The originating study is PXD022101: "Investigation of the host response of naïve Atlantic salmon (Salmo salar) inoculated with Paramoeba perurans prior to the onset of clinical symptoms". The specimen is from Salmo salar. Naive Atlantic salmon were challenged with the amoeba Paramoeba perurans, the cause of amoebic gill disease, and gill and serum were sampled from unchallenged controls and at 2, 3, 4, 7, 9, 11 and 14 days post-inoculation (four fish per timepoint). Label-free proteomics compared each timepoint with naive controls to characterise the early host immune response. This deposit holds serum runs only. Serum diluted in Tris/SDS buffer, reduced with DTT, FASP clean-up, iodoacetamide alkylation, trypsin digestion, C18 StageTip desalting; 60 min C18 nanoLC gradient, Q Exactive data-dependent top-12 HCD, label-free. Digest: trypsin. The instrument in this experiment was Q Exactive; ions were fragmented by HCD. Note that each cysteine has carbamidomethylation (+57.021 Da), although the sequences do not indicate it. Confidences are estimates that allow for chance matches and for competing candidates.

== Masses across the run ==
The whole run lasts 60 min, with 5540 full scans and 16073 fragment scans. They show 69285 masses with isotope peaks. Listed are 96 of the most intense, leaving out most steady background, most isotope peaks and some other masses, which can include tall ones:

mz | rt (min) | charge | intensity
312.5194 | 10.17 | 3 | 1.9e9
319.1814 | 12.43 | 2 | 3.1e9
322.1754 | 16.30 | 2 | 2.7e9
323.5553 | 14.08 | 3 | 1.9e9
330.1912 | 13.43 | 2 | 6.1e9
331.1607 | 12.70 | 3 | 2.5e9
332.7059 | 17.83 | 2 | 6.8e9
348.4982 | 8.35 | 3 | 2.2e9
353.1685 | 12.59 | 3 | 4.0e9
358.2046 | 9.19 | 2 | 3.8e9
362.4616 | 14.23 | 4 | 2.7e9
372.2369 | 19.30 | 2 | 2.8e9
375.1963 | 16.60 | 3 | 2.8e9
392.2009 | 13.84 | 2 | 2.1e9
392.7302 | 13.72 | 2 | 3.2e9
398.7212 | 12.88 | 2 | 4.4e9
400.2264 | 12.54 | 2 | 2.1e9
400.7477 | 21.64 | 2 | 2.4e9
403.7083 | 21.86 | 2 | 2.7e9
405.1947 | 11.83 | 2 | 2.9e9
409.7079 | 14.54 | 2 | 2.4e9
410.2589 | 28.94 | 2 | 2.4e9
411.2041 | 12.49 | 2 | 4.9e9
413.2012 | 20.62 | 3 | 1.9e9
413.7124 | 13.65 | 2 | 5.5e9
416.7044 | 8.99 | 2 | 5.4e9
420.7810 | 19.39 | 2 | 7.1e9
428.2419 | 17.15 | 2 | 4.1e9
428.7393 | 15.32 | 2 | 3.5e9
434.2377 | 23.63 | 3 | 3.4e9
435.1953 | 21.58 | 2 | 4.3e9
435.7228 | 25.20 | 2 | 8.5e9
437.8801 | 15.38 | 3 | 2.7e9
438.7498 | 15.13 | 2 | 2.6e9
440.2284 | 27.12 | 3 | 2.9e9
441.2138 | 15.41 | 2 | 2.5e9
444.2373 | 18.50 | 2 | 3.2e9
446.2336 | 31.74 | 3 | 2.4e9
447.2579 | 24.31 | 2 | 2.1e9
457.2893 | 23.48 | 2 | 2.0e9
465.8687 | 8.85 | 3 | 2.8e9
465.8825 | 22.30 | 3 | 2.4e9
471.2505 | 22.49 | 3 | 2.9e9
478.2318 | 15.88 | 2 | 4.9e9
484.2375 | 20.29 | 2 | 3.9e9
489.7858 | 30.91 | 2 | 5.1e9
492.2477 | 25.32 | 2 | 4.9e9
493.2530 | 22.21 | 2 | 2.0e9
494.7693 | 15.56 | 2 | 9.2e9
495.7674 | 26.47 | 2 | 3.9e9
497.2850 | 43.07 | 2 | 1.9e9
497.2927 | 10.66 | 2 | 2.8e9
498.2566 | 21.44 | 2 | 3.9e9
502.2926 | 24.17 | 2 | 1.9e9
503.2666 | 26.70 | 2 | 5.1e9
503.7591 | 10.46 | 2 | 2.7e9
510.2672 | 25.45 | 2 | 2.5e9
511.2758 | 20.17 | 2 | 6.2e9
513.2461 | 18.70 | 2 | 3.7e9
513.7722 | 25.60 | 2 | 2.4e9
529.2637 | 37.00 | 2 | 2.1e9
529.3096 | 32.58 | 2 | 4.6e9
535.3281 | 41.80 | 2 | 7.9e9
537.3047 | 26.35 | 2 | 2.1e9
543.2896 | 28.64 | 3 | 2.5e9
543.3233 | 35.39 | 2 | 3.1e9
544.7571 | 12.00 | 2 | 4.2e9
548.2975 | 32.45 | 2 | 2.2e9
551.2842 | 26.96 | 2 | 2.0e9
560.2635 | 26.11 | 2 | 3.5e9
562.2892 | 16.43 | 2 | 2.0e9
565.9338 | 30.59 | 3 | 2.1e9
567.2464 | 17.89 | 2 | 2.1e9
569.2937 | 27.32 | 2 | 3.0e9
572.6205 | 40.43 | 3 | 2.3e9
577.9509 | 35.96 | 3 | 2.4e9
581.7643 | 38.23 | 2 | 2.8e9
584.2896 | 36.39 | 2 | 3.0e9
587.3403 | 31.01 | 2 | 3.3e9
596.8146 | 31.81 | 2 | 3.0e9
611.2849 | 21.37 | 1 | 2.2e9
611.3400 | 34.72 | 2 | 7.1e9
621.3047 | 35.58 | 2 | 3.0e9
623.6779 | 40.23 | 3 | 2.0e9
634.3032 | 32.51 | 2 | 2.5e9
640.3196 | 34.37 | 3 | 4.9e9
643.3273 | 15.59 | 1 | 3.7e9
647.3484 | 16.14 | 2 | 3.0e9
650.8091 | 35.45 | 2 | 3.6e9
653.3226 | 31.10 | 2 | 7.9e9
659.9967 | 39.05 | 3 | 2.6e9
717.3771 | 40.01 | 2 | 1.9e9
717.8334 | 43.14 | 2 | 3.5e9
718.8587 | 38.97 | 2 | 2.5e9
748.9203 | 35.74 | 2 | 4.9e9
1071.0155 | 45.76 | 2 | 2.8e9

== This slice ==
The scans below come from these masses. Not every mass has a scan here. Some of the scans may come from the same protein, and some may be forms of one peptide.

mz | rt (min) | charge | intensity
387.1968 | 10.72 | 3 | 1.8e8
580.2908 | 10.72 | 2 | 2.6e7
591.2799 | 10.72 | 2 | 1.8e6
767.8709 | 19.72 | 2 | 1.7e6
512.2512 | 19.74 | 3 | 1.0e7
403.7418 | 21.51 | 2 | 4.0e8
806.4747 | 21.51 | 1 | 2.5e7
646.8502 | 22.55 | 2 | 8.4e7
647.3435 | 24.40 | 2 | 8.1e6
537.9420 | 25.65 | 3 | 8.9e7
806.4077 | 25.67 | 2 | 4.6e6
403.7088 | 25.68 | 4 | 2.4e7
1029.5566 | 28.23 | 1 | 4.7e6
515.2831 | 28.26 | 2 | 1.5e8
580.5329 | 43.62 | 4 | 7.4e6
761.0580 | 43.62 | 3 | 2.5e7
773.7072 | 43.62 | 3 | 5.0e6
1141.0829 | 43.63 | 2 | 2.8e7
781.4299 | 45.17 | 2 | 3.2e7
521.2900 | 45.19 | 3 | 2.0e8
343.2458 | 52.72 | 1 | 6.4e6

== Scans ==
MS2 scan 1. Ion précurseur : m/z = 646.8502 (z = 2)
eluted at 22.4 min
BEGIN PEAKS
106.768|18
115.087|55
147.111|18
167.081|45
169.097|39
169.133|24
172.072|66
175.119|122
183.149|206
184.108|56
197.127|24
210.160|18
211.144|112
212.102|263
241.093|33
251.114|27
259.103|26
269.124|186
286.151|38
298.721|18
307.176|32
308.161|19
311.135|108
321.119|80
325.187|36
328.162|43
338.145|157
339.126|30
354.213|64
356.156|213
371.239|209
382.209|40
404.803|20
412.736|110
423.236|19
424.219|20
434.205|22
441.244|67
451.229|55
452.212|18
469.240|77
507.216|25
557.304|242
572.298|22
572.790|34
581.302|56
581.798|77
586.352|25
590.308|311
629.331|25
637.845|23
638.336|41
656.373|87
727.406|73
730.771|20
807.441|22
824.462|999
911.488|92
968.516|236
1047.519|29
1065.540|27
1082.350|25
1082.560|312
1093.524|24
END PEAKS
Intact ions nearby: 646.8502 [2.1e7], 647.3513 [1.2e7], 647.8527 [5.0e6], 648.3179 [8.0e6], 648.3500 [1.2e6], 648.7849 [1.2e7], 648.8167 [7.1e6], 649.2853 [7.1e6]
Matched peaks: 175.119 [y1 +R] | 371.239 [y3 +PV] | 557.304 [y5 +GE] | 656.373 [y6 +V] | 727.406 [y7 +A] | 824.462 [y8 +P] | 412.736 [y8^2] | 911.488 [y9 +S] | 968.516 [y10 +G] | 1082.560 [y11 +N] | 590.308 [y12^2 +P] | 211.144 [b2 +LP] | 325.187 [b3 +N] | 382.209 [b4 +G] | 469.240 [b5 +S] | 354.213 [y3-17] | 807.441 [y8-17] | 1065.540 [y11-17] | 581.302 [y12-18^2] | 581.798 [y12-17^2] | 307.176 [b3-18] | 308.161 [b3-17] | 451.229 [b5-18] | 452.212 [b5-17] | 183.149 [a2] | 441.244 [a5] | 637.845 [p-18^2] | 638.336 [p-17^2] | 169.097 [int. PA] | 169.133 [int. PV-28] | 172.072 [int. NG] | 184.108 [int. PN-28] | 197.127 [int. PV] | 212.102 [int. PN] | 241.093 [int. NGS-18] | 259.103 [int. NGS] | 269.124 [int. PNG] | 356.156 [int. PNGS]
Likeliest peptide: LPNGSPAVGEPVR
Est. probability: 0.99
Next best: n/a
Protein: Complement C4 (LOC106573398, A0ABM3EVL7)

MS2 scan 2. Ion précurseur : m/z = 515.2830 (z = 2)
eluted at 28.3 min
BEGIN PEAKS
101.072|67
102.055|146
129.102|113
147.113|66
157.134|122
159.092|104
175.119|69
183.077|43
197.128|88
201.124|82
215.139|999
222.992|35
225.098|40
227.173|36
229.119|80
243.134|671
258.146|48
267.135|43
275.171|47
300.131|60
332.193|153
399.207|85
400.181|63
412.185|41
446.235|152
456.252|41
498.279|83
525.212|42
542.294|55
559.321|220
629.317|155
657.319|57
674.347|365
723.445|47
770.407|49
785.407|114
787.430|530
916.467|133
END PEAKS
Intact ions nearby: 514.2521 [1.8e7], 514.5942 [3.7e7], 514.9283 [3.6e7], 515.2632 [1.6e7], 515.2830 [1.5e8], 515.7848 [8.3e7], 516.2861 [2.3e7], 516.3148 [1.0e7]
Matched peaks: 147.113 [y1 +K] | 275.171 [y2 +Q] | 332.193 [y3 +G] | 446.235 [y4 +N] | 559.321 [y5 +L] | 674.347 [y6 +D] | 787.430 [y7 +I] | 916.467 [y8 +E] | 243.134 [b2 +LE] | 129.102 [y1-18] | 258.146 [y2-17] | 542.294 [y5-17] | 657.319 [y6-17] | 770.407 [y7-17] | 215.139 [a2] | 201.124 [int. ID-28] | 229.119 [int. ID] | 300.131 [int. NGQ] | 400.181 [int. DLNG] | 101.072 [Q immonium] | 102.055 [E immonium]
Likeliest peptide: LEIDLNGQK
Est. probability: 0.99
Next best: n/a
Protein: Complement C4 (LOC106573398, A0ABM3EVL7)
Probable co-eluting peptide: LAQSNGWGVMVSHR, charge 3, m/z 514.59; its peaks: 175.119 [y1] | 399.207 [y3] | 498.279 [y4] | 629.317 [y5] | 785.407 [y7]

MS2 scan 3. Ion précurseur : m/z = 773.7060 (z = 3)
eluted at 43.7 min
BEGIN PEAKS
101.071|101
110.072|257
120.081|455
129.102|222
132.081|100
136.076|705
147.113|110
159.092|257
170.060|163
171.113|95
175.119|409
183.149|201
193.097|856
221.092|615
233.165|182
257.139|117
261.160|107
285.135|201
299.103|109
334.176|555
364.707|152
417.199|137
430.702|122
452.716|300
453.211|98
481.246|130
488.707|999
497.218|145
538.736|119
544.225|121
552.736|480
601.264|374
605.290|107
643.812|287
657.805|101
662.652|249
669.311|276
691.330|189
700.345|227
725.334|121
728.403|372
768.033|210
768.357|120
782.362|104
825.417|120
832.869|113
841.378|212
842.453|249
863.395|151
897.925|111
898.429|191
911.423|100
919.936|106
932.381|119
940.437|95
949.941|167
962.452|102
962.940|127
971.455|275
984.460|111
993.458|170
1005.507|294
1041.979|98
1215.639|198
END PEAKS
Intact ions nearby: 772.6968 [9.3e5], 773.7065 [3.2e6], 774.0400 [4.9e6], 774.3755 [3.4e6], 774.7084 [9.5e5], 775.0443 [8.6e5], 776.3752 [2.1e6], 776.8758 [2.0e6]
Matched peaks: 175.119 [y1 +R] | 728.403 [y6] | 364.707 [y6^2] | 842.453 [y7 +N] | 1005.507 [y8 +Y] | 1215.639 [y10 +PI] | 863.395 [y14^2] | 919.936 [y15^2 +I] | 993.458 [y16^2 +F] | 662.652 [y16^3] | 700.345 [y17^3 +I] | 221.092 [b2 +GY] | 334.176 [b3 +I] | 481.246 [b4 +F] | 257.139 [y4-17^2] | 825.417 [y7-17] | 911.423 [y15-17^2] | 984.460 [y16-18^2] | 193.097 [a2] | 768.033 [p-17^3] | 233.165 [int. IF-28] | 261.160 [int. IF] | 101.071 [Q immonium] | 120.081 [F immonium] | 136.076 [Y immonium]
Likeliest peptide: GYIFIQTDQPIYNPTQQVR with a calcium ion in place of two protons (+37.947 Da) (unlocalised)
Est. probability: 0.90
Next best: n/a
Protein: Complement C4 (LOC106573398, A0ABM3EVL7)

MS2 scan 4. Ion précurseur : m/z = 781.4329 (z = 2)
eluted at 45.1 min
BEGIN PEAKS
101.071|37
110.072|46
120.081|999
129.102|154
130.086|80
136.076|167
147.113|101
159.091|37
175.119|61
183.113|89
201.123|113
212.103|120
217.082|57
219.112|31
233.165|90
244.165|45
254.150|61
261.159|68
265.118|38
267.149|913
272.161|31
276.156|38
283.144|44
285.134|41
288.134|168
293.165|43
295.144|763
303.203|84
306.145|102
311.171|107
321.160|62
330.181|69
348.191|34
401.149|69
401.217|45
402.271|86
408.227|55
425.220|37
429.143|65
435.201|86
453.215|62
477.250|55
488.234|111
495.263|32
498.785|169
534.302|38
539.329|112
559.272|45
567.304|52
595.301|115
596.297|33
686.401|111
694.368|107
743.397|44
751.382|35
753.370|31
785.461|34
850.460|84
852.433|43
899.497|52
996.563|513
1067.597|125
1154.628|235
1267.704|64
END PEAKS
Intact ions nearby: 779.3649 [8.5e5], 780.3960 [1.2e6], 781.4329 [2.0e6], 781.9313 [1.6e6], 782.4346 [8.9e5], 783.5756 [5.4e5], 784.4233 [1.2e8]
Matched peaks: 147.113 [y1 +K] | 303.203 [y3 +GV] | 402.271 [y4 +V] | 539.329 [y5 +H] | 686.401 [y6 +F] | 785.461 [y7 +V] | 996.563 [y9 +PN] | 498.785 [y9^2] | 1067.597 [y10 +A] | 534.302 [y10^2] | 1154.628 [y11 +S] | 1267.704 [y12 +I] | 295.144 [b2 +FF] | 408.227 [b3 +I] | 495.263 [b4 +S] | 129.102 [y1-18] | 130.086 [y1-17] | 477.250 [b4-18] | 267.149 [a2] | 183.113 [int. IS-18] | 201.123 [int. IS] | 212.103 [int. PN] | 233.165 [int. FI-28] | 254.150 [int. ISA-18] | 261.159 [int. FI] | 272.161 [int. ISA] | 285.134 [int. FH] | 311.171 [int. PNV] | 330.181 [int. FIS-18] | 348.191 [int. FIS] | 595.301 [int. PNVFH] | 694.368 [int. PNVFHV] | 110.072 [H immonium] | 120.081 [F immonium]
Likeliest peptide: FFISAPNVFHVGVK
Est. probability: 0.99
Next best: n/a
Protein: Complement C4 (LOC106573398, A0ABM3EVL7)

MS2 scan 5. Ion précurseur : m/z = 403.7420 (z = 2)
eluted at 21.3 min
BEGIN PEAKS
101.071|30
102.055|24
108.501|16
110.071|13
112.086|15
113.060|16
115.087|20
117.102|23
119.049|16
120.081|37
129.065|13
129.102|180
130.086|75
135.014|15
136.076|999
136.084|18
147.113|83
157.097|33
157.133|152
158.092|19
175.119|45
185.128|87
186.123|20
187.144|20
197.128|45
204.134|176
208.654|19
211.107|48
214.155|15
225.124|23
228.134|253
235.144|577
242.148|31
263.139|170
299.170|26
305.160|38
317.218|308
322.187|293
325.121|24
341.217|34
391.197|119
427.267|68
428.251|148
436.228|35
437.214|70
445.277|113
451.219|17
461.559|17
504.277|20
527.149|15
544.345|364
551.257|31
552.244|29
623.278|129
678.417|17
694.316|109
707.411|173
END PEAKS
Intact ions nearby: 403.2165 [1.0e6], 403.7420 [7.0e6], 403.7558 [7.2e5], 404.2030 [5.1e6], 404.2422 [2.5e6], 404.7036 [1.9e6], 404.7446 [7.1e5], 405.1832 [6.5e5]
Matched peaks: 147.113 [y1 +K] | 204.134 [y2 +G] | 317.218 [y3 +L] | 445.277 [y4 +Q] | 544.345 [y5 +V] | 707.411 [y6 +Y] | 263.139 [b2 +VY] | 129.102 [y1-18] | 130.086 [y1-17] | 186.123 [y2-18] | 427.267 [y4-18] | 428.251 [y4-17] | 235.144 [a2] | 214.155 [int. QL-28] | 228.134 [int. VQ] | 242.148 [int. QL] | 299.170 [int. QLG] | 341.217 [int. VQL] | 391.197 [int. YVQ] | 101.071 [Q immonium] | 136.076 [Y immonium]
Likeliest peptide: VYVQLGK
Est. probability: 0.99
Next best: n/a
Protein: Complement C4 (LOC106573398, A0ABM3EVL7)
Probable co-eluting peptide: LAADDFR, charge 2, m/z 404.20; its peaks: 175.119 [y1] | 185.128 [b2] | 322.187 [y2] | 437.214 [y3] | 552.244 [y4] | 623.278 [y5] | 694.316 [y6]

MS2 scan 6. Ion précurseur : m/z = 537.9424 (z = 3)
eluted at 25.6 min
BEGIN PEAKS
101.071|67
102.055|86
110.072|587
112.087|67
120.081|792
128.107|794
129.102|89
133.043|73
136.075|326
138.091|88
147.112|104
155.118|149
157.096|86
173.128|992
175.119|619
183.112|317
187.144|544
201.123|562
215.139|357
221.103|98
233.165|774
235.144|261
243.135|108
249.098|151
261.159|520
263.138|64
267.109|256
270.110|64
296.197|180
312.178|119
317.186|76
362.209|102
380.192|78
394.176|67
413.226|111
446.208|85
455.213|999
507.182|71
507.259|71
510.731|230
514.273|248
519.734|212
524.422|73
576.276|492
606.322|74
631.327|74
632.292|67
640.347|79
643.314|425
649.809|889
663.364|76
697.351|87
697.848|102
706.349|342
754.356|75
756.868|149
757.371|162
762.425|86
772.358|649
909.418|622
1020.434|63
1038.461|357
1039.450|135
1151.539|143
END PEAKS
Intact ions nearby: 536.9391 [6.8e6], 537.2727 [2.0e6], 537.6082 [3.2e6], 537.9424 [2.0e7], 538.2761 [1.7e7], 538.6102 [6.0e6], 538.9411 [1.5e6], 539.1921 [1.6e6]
Matched peaks: 175.119 [y1 +R] | 312.178 [y2 +H] | 413.226 [y3 +T] | 514.273 [y4 +T] | 643.314 [y5 +E] | 772.358 [y6 +E] | 909.418 [y7 +H] | 455.213 [y7^2] | 1038.461 [y8 +E] | 519.734 [y8^2] | 1151.539 [y9 +L] | 576.276 [y9^2] | 649.809 [y10^2 +F] | 706.349 [y11^2 +L] | 756.868 [y12^2 +T] | 201.123 [b2 +VT] | 446.208 [y7-18^2] | 510.731 [y8-18^2] | 697.351 [y11-18^2] | 183.112 [b2-18] | 296.197 [b3-18] | 173.128 [a2] | 187.144 [int. TL-28] | 215.139 [int. TL] | 233.165 [int. LF-28] | 243.135 [int. LE] | 249.098 [int. EH-18] | 261.159 [int. LF] | 267.109 [int. EH] | 362.209 [int. TLF] | 380.192 [int. LEH] | 102.055 [E immonium] | 110.072 [H immonium] | 112.087 [R-17 immonium] | 120.081 [F immonium] | 697.848 [y11-18^2 isotope] | 757.371 [y12^2 isotope]
Likeliest peptide: VTLFLEHEETTHR
Est. probability: 0.99
Next best: n/a
Protein: Complement C4 (LOC106573398, A0ABM3EVL7)

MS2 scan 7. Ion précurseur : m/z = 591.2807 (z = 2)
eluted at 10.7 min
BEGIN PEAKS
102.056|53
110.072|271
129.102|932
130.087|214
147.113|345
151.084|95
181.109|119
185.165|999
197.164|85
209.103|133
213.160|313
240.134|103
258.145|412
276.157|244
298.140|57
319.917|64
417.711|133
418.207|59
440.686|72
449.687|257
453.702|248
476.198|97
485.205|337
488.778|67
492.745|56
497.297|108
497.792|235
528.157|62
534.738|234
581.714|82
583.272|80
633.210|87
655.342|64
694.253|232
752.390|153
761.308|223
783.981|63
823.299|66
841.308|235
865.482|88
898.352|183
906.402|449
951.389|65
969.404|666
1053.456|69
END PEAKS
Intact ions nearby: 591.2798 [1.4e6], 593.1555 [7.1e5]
Matched peaks: 147.113 [y1 +K] | 276.157 [y2 +E] | 761.308 [y6] | 449.687 [y7^2 +H] | 969.404 [y8 +A] | 485.205 [y8^2] | 534.738 [y9^2 +V] | 213.160 [b2 +IV] | 906.402 [b8] | 453.702 [b8^2] | 129.102 [y1-18] | 130.087 [y1-17] | 258.145 [y2-18] | 440.686 [y7-18^2] | 951.389 [y8-18] | 476.198 [y8-18^2] | 185.165 [a2] | 181.109 [int. AH-28] | 209.103 [int. AH] | 102.056 [E immonium] | 110.072 [H immonium]
Likeliest peptide: IVAHYQGDEK + a sodium ion in place of a proton (+21.982 Da) (site open)
Est. probability: 0.90
Next best: n/a
Protein: Complement C4 (LOC106573398, A0ABM3EVL7)

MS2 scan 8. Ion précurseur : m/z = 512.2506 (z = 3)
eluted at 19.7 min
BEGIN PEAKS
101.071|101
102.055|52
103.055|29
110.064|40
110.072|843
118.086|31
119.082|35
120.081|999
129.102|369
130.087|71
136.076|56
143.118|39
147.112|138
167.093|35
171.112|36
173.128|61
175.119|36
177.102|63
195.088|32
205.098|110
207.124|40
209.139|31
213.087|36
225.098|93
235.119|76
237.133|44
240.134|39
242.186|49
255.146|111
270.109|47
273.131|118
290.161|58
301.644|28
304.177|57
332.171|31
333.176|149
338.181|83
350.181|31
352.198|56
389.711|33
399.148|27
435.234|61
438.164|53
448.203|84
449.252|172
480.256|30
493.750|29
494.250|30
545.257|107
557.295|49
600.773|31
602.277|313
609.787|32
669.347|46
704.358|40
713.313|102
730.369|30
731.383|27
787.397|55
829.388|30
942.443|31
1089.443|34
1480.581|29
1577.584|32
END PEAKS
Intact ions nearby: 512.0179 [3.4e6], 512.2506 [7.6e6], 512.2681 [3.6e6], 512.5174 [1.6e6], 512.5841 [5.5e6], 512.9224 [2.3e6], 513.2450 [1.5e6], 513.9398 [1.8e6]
Matched peaks: 147.112 [y1 +K] | 333.176 [y3 +GE] | 167.093 [y3^2] | 448.203 [y4 +D] | 545.257 [y5 +P] | 273.131 [y5^2] | 602.277 [y6 +G] | 301.644 [y6^2] | 205.098 [b2 +FG] | 704.358 [b6] | 129.102 [y1-18] | 130.087 [y1-17] | 713.313 [y7-17] | 600.773 [y11-17^2] | 787.397 [b7-18] | 177.102 [a2] | 143.118 [int. GL-28] | 171.112 [int. GL] | 213.087 [int. PD] | 242.186 [int. LK] | 270.109 [int. GPD] | 399.148 [int. PDGE] | 101.071 [Q immonium] | 102.055 [E immonium] | 120.081 [F immonium]
Likeliest peptide: FGLKEETQGPDGEK
Est. probability: 0.99
Next best: n/a
Protein: Complement C4 (LOC106573398, A0ABM3EVL7)

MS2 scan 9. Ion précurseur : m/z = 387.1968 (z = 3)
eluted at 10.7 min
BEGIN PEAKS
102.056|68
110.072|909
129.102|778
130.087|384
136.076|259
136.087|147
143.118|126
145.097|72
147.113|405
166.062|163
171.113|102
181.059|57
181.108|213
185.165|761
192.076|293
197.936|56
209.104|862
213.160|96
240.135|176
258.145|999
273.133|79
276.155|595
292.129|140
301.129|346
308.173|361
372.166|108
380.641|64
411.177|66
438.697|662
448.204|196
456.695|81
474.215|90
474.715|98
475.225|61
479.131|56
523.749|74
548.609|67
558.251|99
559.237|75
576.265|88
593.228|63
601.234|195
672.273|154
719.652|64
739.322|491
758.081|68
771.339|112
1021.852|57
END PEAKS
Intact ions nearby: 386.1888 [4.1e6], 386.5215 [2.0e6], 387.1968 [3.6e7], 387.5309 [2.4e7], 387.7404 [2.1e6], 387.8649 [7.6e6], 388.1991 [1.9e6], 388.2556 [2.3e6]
Against scan 7, the neutral mass is about 21.98 Da lighter. Shared peaks include scan 7's b2, y1 and y2. Moved by the same mass, divided by the ion's charge: scan 7's y6 to 739.322, y7^2 to 438.697, y8^2 to 474.215, y9^2 to 523.749.
Matched peaks: 147.113 [y1 +K] | 276.155 [y2 +E] | 448.204 [y4 +GD] | 576.265 [y5 +Q] | 739.322 [y6 +Y] | 438.697 [y7^2 +H] | 474.215 [y8^2 +A] | 523.749 [y9^2 +V] | 213.160 [b2 +IV] | 129.102 [y1-18] | 130.087 [y1-17] | 258.145 [y2-18] | 558.251 [y5-18] | 559.237 [y5-17] | 185.165 [a2] | 143.118 [int. VA-28] | 171.113 [int. VA] | 181.108 [int. AH-28] | 209.104 [int. AH] | 273.133 [int. HY-28] | 292.129 [int. YQ] | 301.129 [int. HY] | 308.173 [int. VAH] | 372.166 [int. AHY] | 102.056 [E immonium] | 110.072 [H immonium] | 136.076 [Y immonium] | 474.715 [y8^2 isotope]
Likeliest peptide: IVAHYQGDEK
Est. probability: 0.99
Next best: n/a
Protein: Complement C4 (LOC106573398, A0ABM3EVL7)

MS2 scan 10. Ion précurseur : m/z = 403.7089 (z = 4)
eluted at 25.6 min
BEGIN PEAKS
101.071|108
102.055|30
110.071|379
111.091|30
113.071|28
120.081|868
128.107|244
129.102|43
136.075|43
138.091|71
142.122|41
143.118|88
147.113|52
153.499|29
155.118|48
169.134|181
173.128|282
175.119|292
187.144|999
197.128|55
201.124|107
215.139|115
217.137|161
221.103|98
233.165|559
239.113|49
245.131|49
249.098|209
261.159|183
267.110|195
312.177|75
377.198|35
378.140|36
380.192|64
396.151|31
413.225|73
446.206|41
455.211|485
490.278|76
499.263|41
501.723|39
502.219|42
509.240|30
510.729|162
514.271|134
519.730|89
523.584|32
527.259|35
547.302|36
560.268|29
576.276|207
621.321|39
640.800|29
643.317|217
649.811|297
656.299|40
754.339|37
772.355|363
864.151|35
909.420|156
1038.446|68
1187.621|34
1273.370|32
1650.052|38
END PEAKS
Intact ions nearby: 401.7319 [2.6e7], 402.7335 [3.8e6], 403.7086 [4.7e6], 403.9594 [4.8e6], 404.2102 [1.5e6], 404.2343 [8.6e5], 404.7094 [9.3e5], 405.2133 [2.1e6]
The same neutral mass as scan 6, in a different charge state and at about the same time. Shared peaks include scan 6's y5, y6, y7, y7^2, y8, y8^2, y9^2 and y10^2.
Matched peaks: 175.119 [y1 +R] | 312.177 [y2 +H] | 413.225 [y3 +T] | 514.271 [y4 +T] | 643.317 [y5 +E] | 772.355 [y6 +E] | 909.420 [y7 +H] | 455.211 [y7^2] | 1038.446 [y8 +E] | 519.730 [y8^2] | 576.276 [y9^2 +L] | 649.811 [y10^2 +F] | 201.124 [b2 +VT] | 754.339 [y6-18] | 446.206 [y7-18^2] | 510.729 [y8-18^2] | 640.800 [y10-18^2] | 173.128 [a2] | 187.144 [int. TL-28] | 197.128 [int. TL-18] | 215.139 [int. TL] | 221.103 [int. TH-18] | 233.165 [int. LF-28] | 239.113 [int. TH] | 249.098 [int. EH-18] | 261.159 [int. LF] | 267.110 [int. EH] | 378.140 [int. EHE-18] | 380.192 [int. LEH] | 396.151 [int. EHE] | 527.259 [int. FLEH] | 102.055 [E immonium] | 110.071 [H immonium] | 120.081 [F immonium]
Likeliest peptide: VTLFLEHEETTHR
Est. probability: 0.99
Next best: n/a
Protein: Complement C4 (LOC106573398, A0ABM3EVL7)

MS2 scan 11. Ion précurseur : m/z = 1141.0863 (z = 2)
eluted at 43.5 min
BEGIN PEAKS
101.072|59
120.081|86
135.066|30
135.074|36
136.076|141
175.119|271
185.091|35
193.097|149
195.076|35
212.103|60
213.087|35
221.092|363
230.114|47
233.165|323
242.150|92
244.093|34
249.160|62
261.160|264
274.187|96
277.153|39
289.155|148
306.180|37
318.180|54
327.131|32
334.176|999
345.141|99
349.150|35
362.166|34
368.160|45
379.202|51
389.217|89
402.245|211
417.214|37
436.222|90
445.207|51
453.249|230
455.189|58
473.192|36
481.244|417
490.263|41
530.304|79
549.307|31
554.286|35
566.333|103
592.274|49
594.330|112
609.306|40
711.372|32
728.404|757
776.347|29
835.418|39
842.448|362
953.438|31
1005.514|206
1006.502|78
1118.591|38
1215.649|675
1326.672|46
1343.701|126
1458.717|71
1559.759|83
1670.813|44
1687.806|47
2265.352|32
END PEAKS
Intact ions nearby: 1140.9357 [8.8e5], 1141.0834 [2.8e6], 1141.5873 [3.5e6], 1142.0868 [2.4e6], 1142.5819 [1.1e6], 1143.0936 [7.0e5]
Relative to scan 3, this peptide measures about 37.94 Da lighter. Shared peaks include scan 3's b2, b3, b4, y1, y6, y7, y8 and y10.
Matched peaks: 175.119 [y1 +R] | 274.187 [y2 +V] | 402.245 [y3 +Q] | 530.304 [y4 +Q] | 728.404 [y6 +PT] | 842.448 [y7 +N] | 1005.514 [y8 +Y] | 1118.591 [y9 +I] | 1215.649 [y10 +P] | 1343.701 [y11 +Q] | 1458.717 [y12 +D] | 1559.759 [y13 +T] | 221.092 [b2 +GY] | 334.176 [b3 +I] | 481.244 [b4 +F] | 594.330 [b5 +I] | 711.372 [y6-17] | 1326.672 [y11-17] | 1670.813 [y14-17] | 835.418 [y14-18^2] | 193.097 [a2] | 306.180 [a3] | 453.249 [a4] | 566.333 [a5] | 212.103 [int. NP] | 230.114 [int. QT] | 233.165 [int. IF-28] | 242.150 [int. IQ] | 244.093 [int. DQ] | 249.160 [int. YI-28] | 261.160 [int. IF] | 277.153 [int. YI] | 327.131 [int. QTD-18] | 345.141 [int. QTD] | 389.217 [int. FIQ] | 490.263 [int. FIQT] | 101.072 [Q immonium] | 120.081 [F immonium] | 136.076 [Y immonium]
Likeliest peptide: GYIFIQTDQPIYNPTQQVR
Est. probability: 0.99
Next best: n/a
Protein: Complement C4 (LOC106573398, A0ABM3EVL7)

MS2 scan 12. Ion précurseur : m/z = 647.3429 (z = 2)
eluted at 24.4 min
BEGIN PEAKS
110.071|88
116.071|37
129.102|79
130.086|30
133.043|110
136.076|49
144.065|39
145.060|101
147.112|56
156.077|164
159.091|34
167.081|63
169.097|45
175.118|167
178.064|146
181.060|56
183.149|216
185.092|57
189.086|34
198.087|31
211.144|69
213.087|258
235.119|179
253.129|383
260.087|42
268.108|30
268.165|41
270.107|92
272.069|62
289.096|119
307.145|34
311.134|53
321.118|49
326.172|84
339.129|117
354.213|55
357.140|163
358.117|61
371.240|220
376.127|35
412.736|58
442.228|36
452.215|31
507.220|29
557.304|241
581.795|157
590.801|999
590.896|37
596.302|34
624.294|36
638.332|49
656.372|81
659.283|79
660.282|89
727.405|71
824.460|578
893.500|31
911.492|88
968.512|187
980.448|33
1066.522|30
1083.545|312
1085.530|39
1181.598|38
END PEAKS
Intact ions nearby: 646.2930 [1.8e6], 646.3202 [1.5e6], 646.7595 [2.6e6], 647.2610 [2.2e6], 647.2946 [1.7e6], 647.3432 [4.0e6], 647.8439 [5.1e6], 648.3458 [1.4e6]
Against scan 1, the neutral mass is about 0.99 Da heavier. Shared peaks include scan 1's y3, y5, y6, y7, y8, y8^2, y9 and y10. Moved by the same mass, divided by the ion's charge: that scan's b3 to 326.172, y11 to 1083.545, y12^2 to 590.801.
Matched peaks: 175.118 [y1 +R] | 371.240 [y3 +PV] | 557.304 [y5 +GE] | 656.372 [y6 +V] | 727.405 [y7 +A] | 824.460 [y8 +P] | 412.736 [y8^2] | 911.492 [y9 +S] | 968.512 [y10 +G] | 1083.545 [y11 +N(+0.98)] | 590.801 [y12^2 +P] | 211.144 [b2 +LP] | 326.172 [b3 +N(+0.98)] | 354.213 [y3-17] | 1066.522 [y11-17] | 581.795 [y12-18^2] | 452.215 [b5-18] | 183.149 [a2] | 638.332 [p-18^2] | 145.060 [int. GS] | 167.081 [int. SP-18] | 169.097 [int. PA] | 185.092 [int. SP] | 213.087 [int. PN(+0.98)] | 260.087 [int. N(+0.98)GS] | 268.165 [int. PAV] | 270.107 [int. PN(+0.98)G] | 357.140 [int. PN(+0.98)GS]
Likeliest peptide: LPN(+0.98)GSPAVGEPVR
Est. probability: 0.99
Next best: n/a
Protein: Complement C4 (LOC106573398, A0ABM3EVL7)

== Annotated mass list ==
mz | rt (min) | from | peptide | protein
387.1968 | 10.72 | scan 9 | IVAHYQGDEK | Complement C4 (A0ABM3EVL7)
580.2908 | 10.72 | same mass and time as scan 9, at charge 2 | IVAHYQGDEK | Complement C4 (A0ABM3EVL7)
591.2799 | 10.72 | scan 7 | IVAHYQGDEK plus a sodium ion in place of a proton (+21.982 Da), site not determined | Complement C4 (A0ABM3EVL7)
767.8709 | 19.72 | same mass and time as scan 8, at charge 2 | FGLKEETQGPDGEK | Complement C4 (A0ABM3EVL7)
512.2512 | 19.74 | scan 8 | FGLKEETQGPDGEK | Complement C4 (A0ABM3EVL7)
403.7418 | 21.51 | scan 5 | VYVQLGK | Complement C4 (A0ABM3EVL7)
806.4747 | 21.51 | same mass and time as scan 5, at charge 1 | VYVQLGK | Complement C4 (A0ABM3EVL7)
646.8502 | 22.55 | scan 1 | LPNGSPAVGEPVR | Complement C4 (A0ABM3EVL7)
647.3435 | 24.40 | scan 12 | LPN(+0.98)GSPAVGEPVR | Complement C4 (A0ABM3EVL7)
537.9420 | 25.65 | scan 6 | VTLFLEHEETTHR | Complement C4 (A0ABM3EVL7)
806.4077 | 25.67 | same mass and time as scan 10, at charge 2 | VTLFLEHEETTHR | Complement C4 (A0ABM3EVL7)
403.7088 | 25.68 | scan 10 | VTLFLEHEETTHR | Complement C4 (A0ABM3EVL7)
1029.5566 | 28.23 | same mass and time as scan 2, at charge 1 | LEIDLNGQK | Complement C4 (A0ABM3EVL7)
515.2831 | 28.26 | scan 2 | LEIDLNGQK | Complement C4 (A0ABM3EVL7)
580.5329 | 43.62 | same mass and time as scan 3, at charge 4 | GYIFIQTDQPIYNPTQQVR plus a calcium ion in place of two protons (+37.947 Da), site not determined | Complement C4 (A0ABM3EVL7)
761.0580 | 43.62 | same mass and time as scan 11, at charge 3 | GYIFIQTDQPIYNPTQQVR | Complement C4 (A0ABM3EVL7)
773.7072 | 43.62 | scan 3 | GYIFIQTDQPIYNPTQQVR with a calcium ion in place of two protons (+37.947 Da) (unlocalised) | Complement C4 (A0ABM3EVL7)
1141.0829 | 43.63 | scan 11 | GYIFIQTDQPIYNPTQQVR | Complement C4 (A0ABM3EVL7)
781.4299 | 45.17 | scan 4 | FFISAPNVFHVGVK | Complement C4 (A0ABM3EVL7)
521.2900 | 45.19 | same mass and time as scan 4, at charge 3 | FFISAPNVFHVGVK | Complement C4 (A0ABM3EVL7)
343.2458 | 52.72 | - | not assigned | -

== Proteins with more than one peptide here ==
- Scans 1, 2, 3, 4, 5, 6, 7, 8, 9, 10, 11 and 12: 8 peptides of Complement C4 (LOC106573398, A0ABM3EVL7). These scans cover residues 24-37, 40-46, 53-65, 125-143, 202-211, 268-281, 385-397 and 570-578 of its 1724 residues.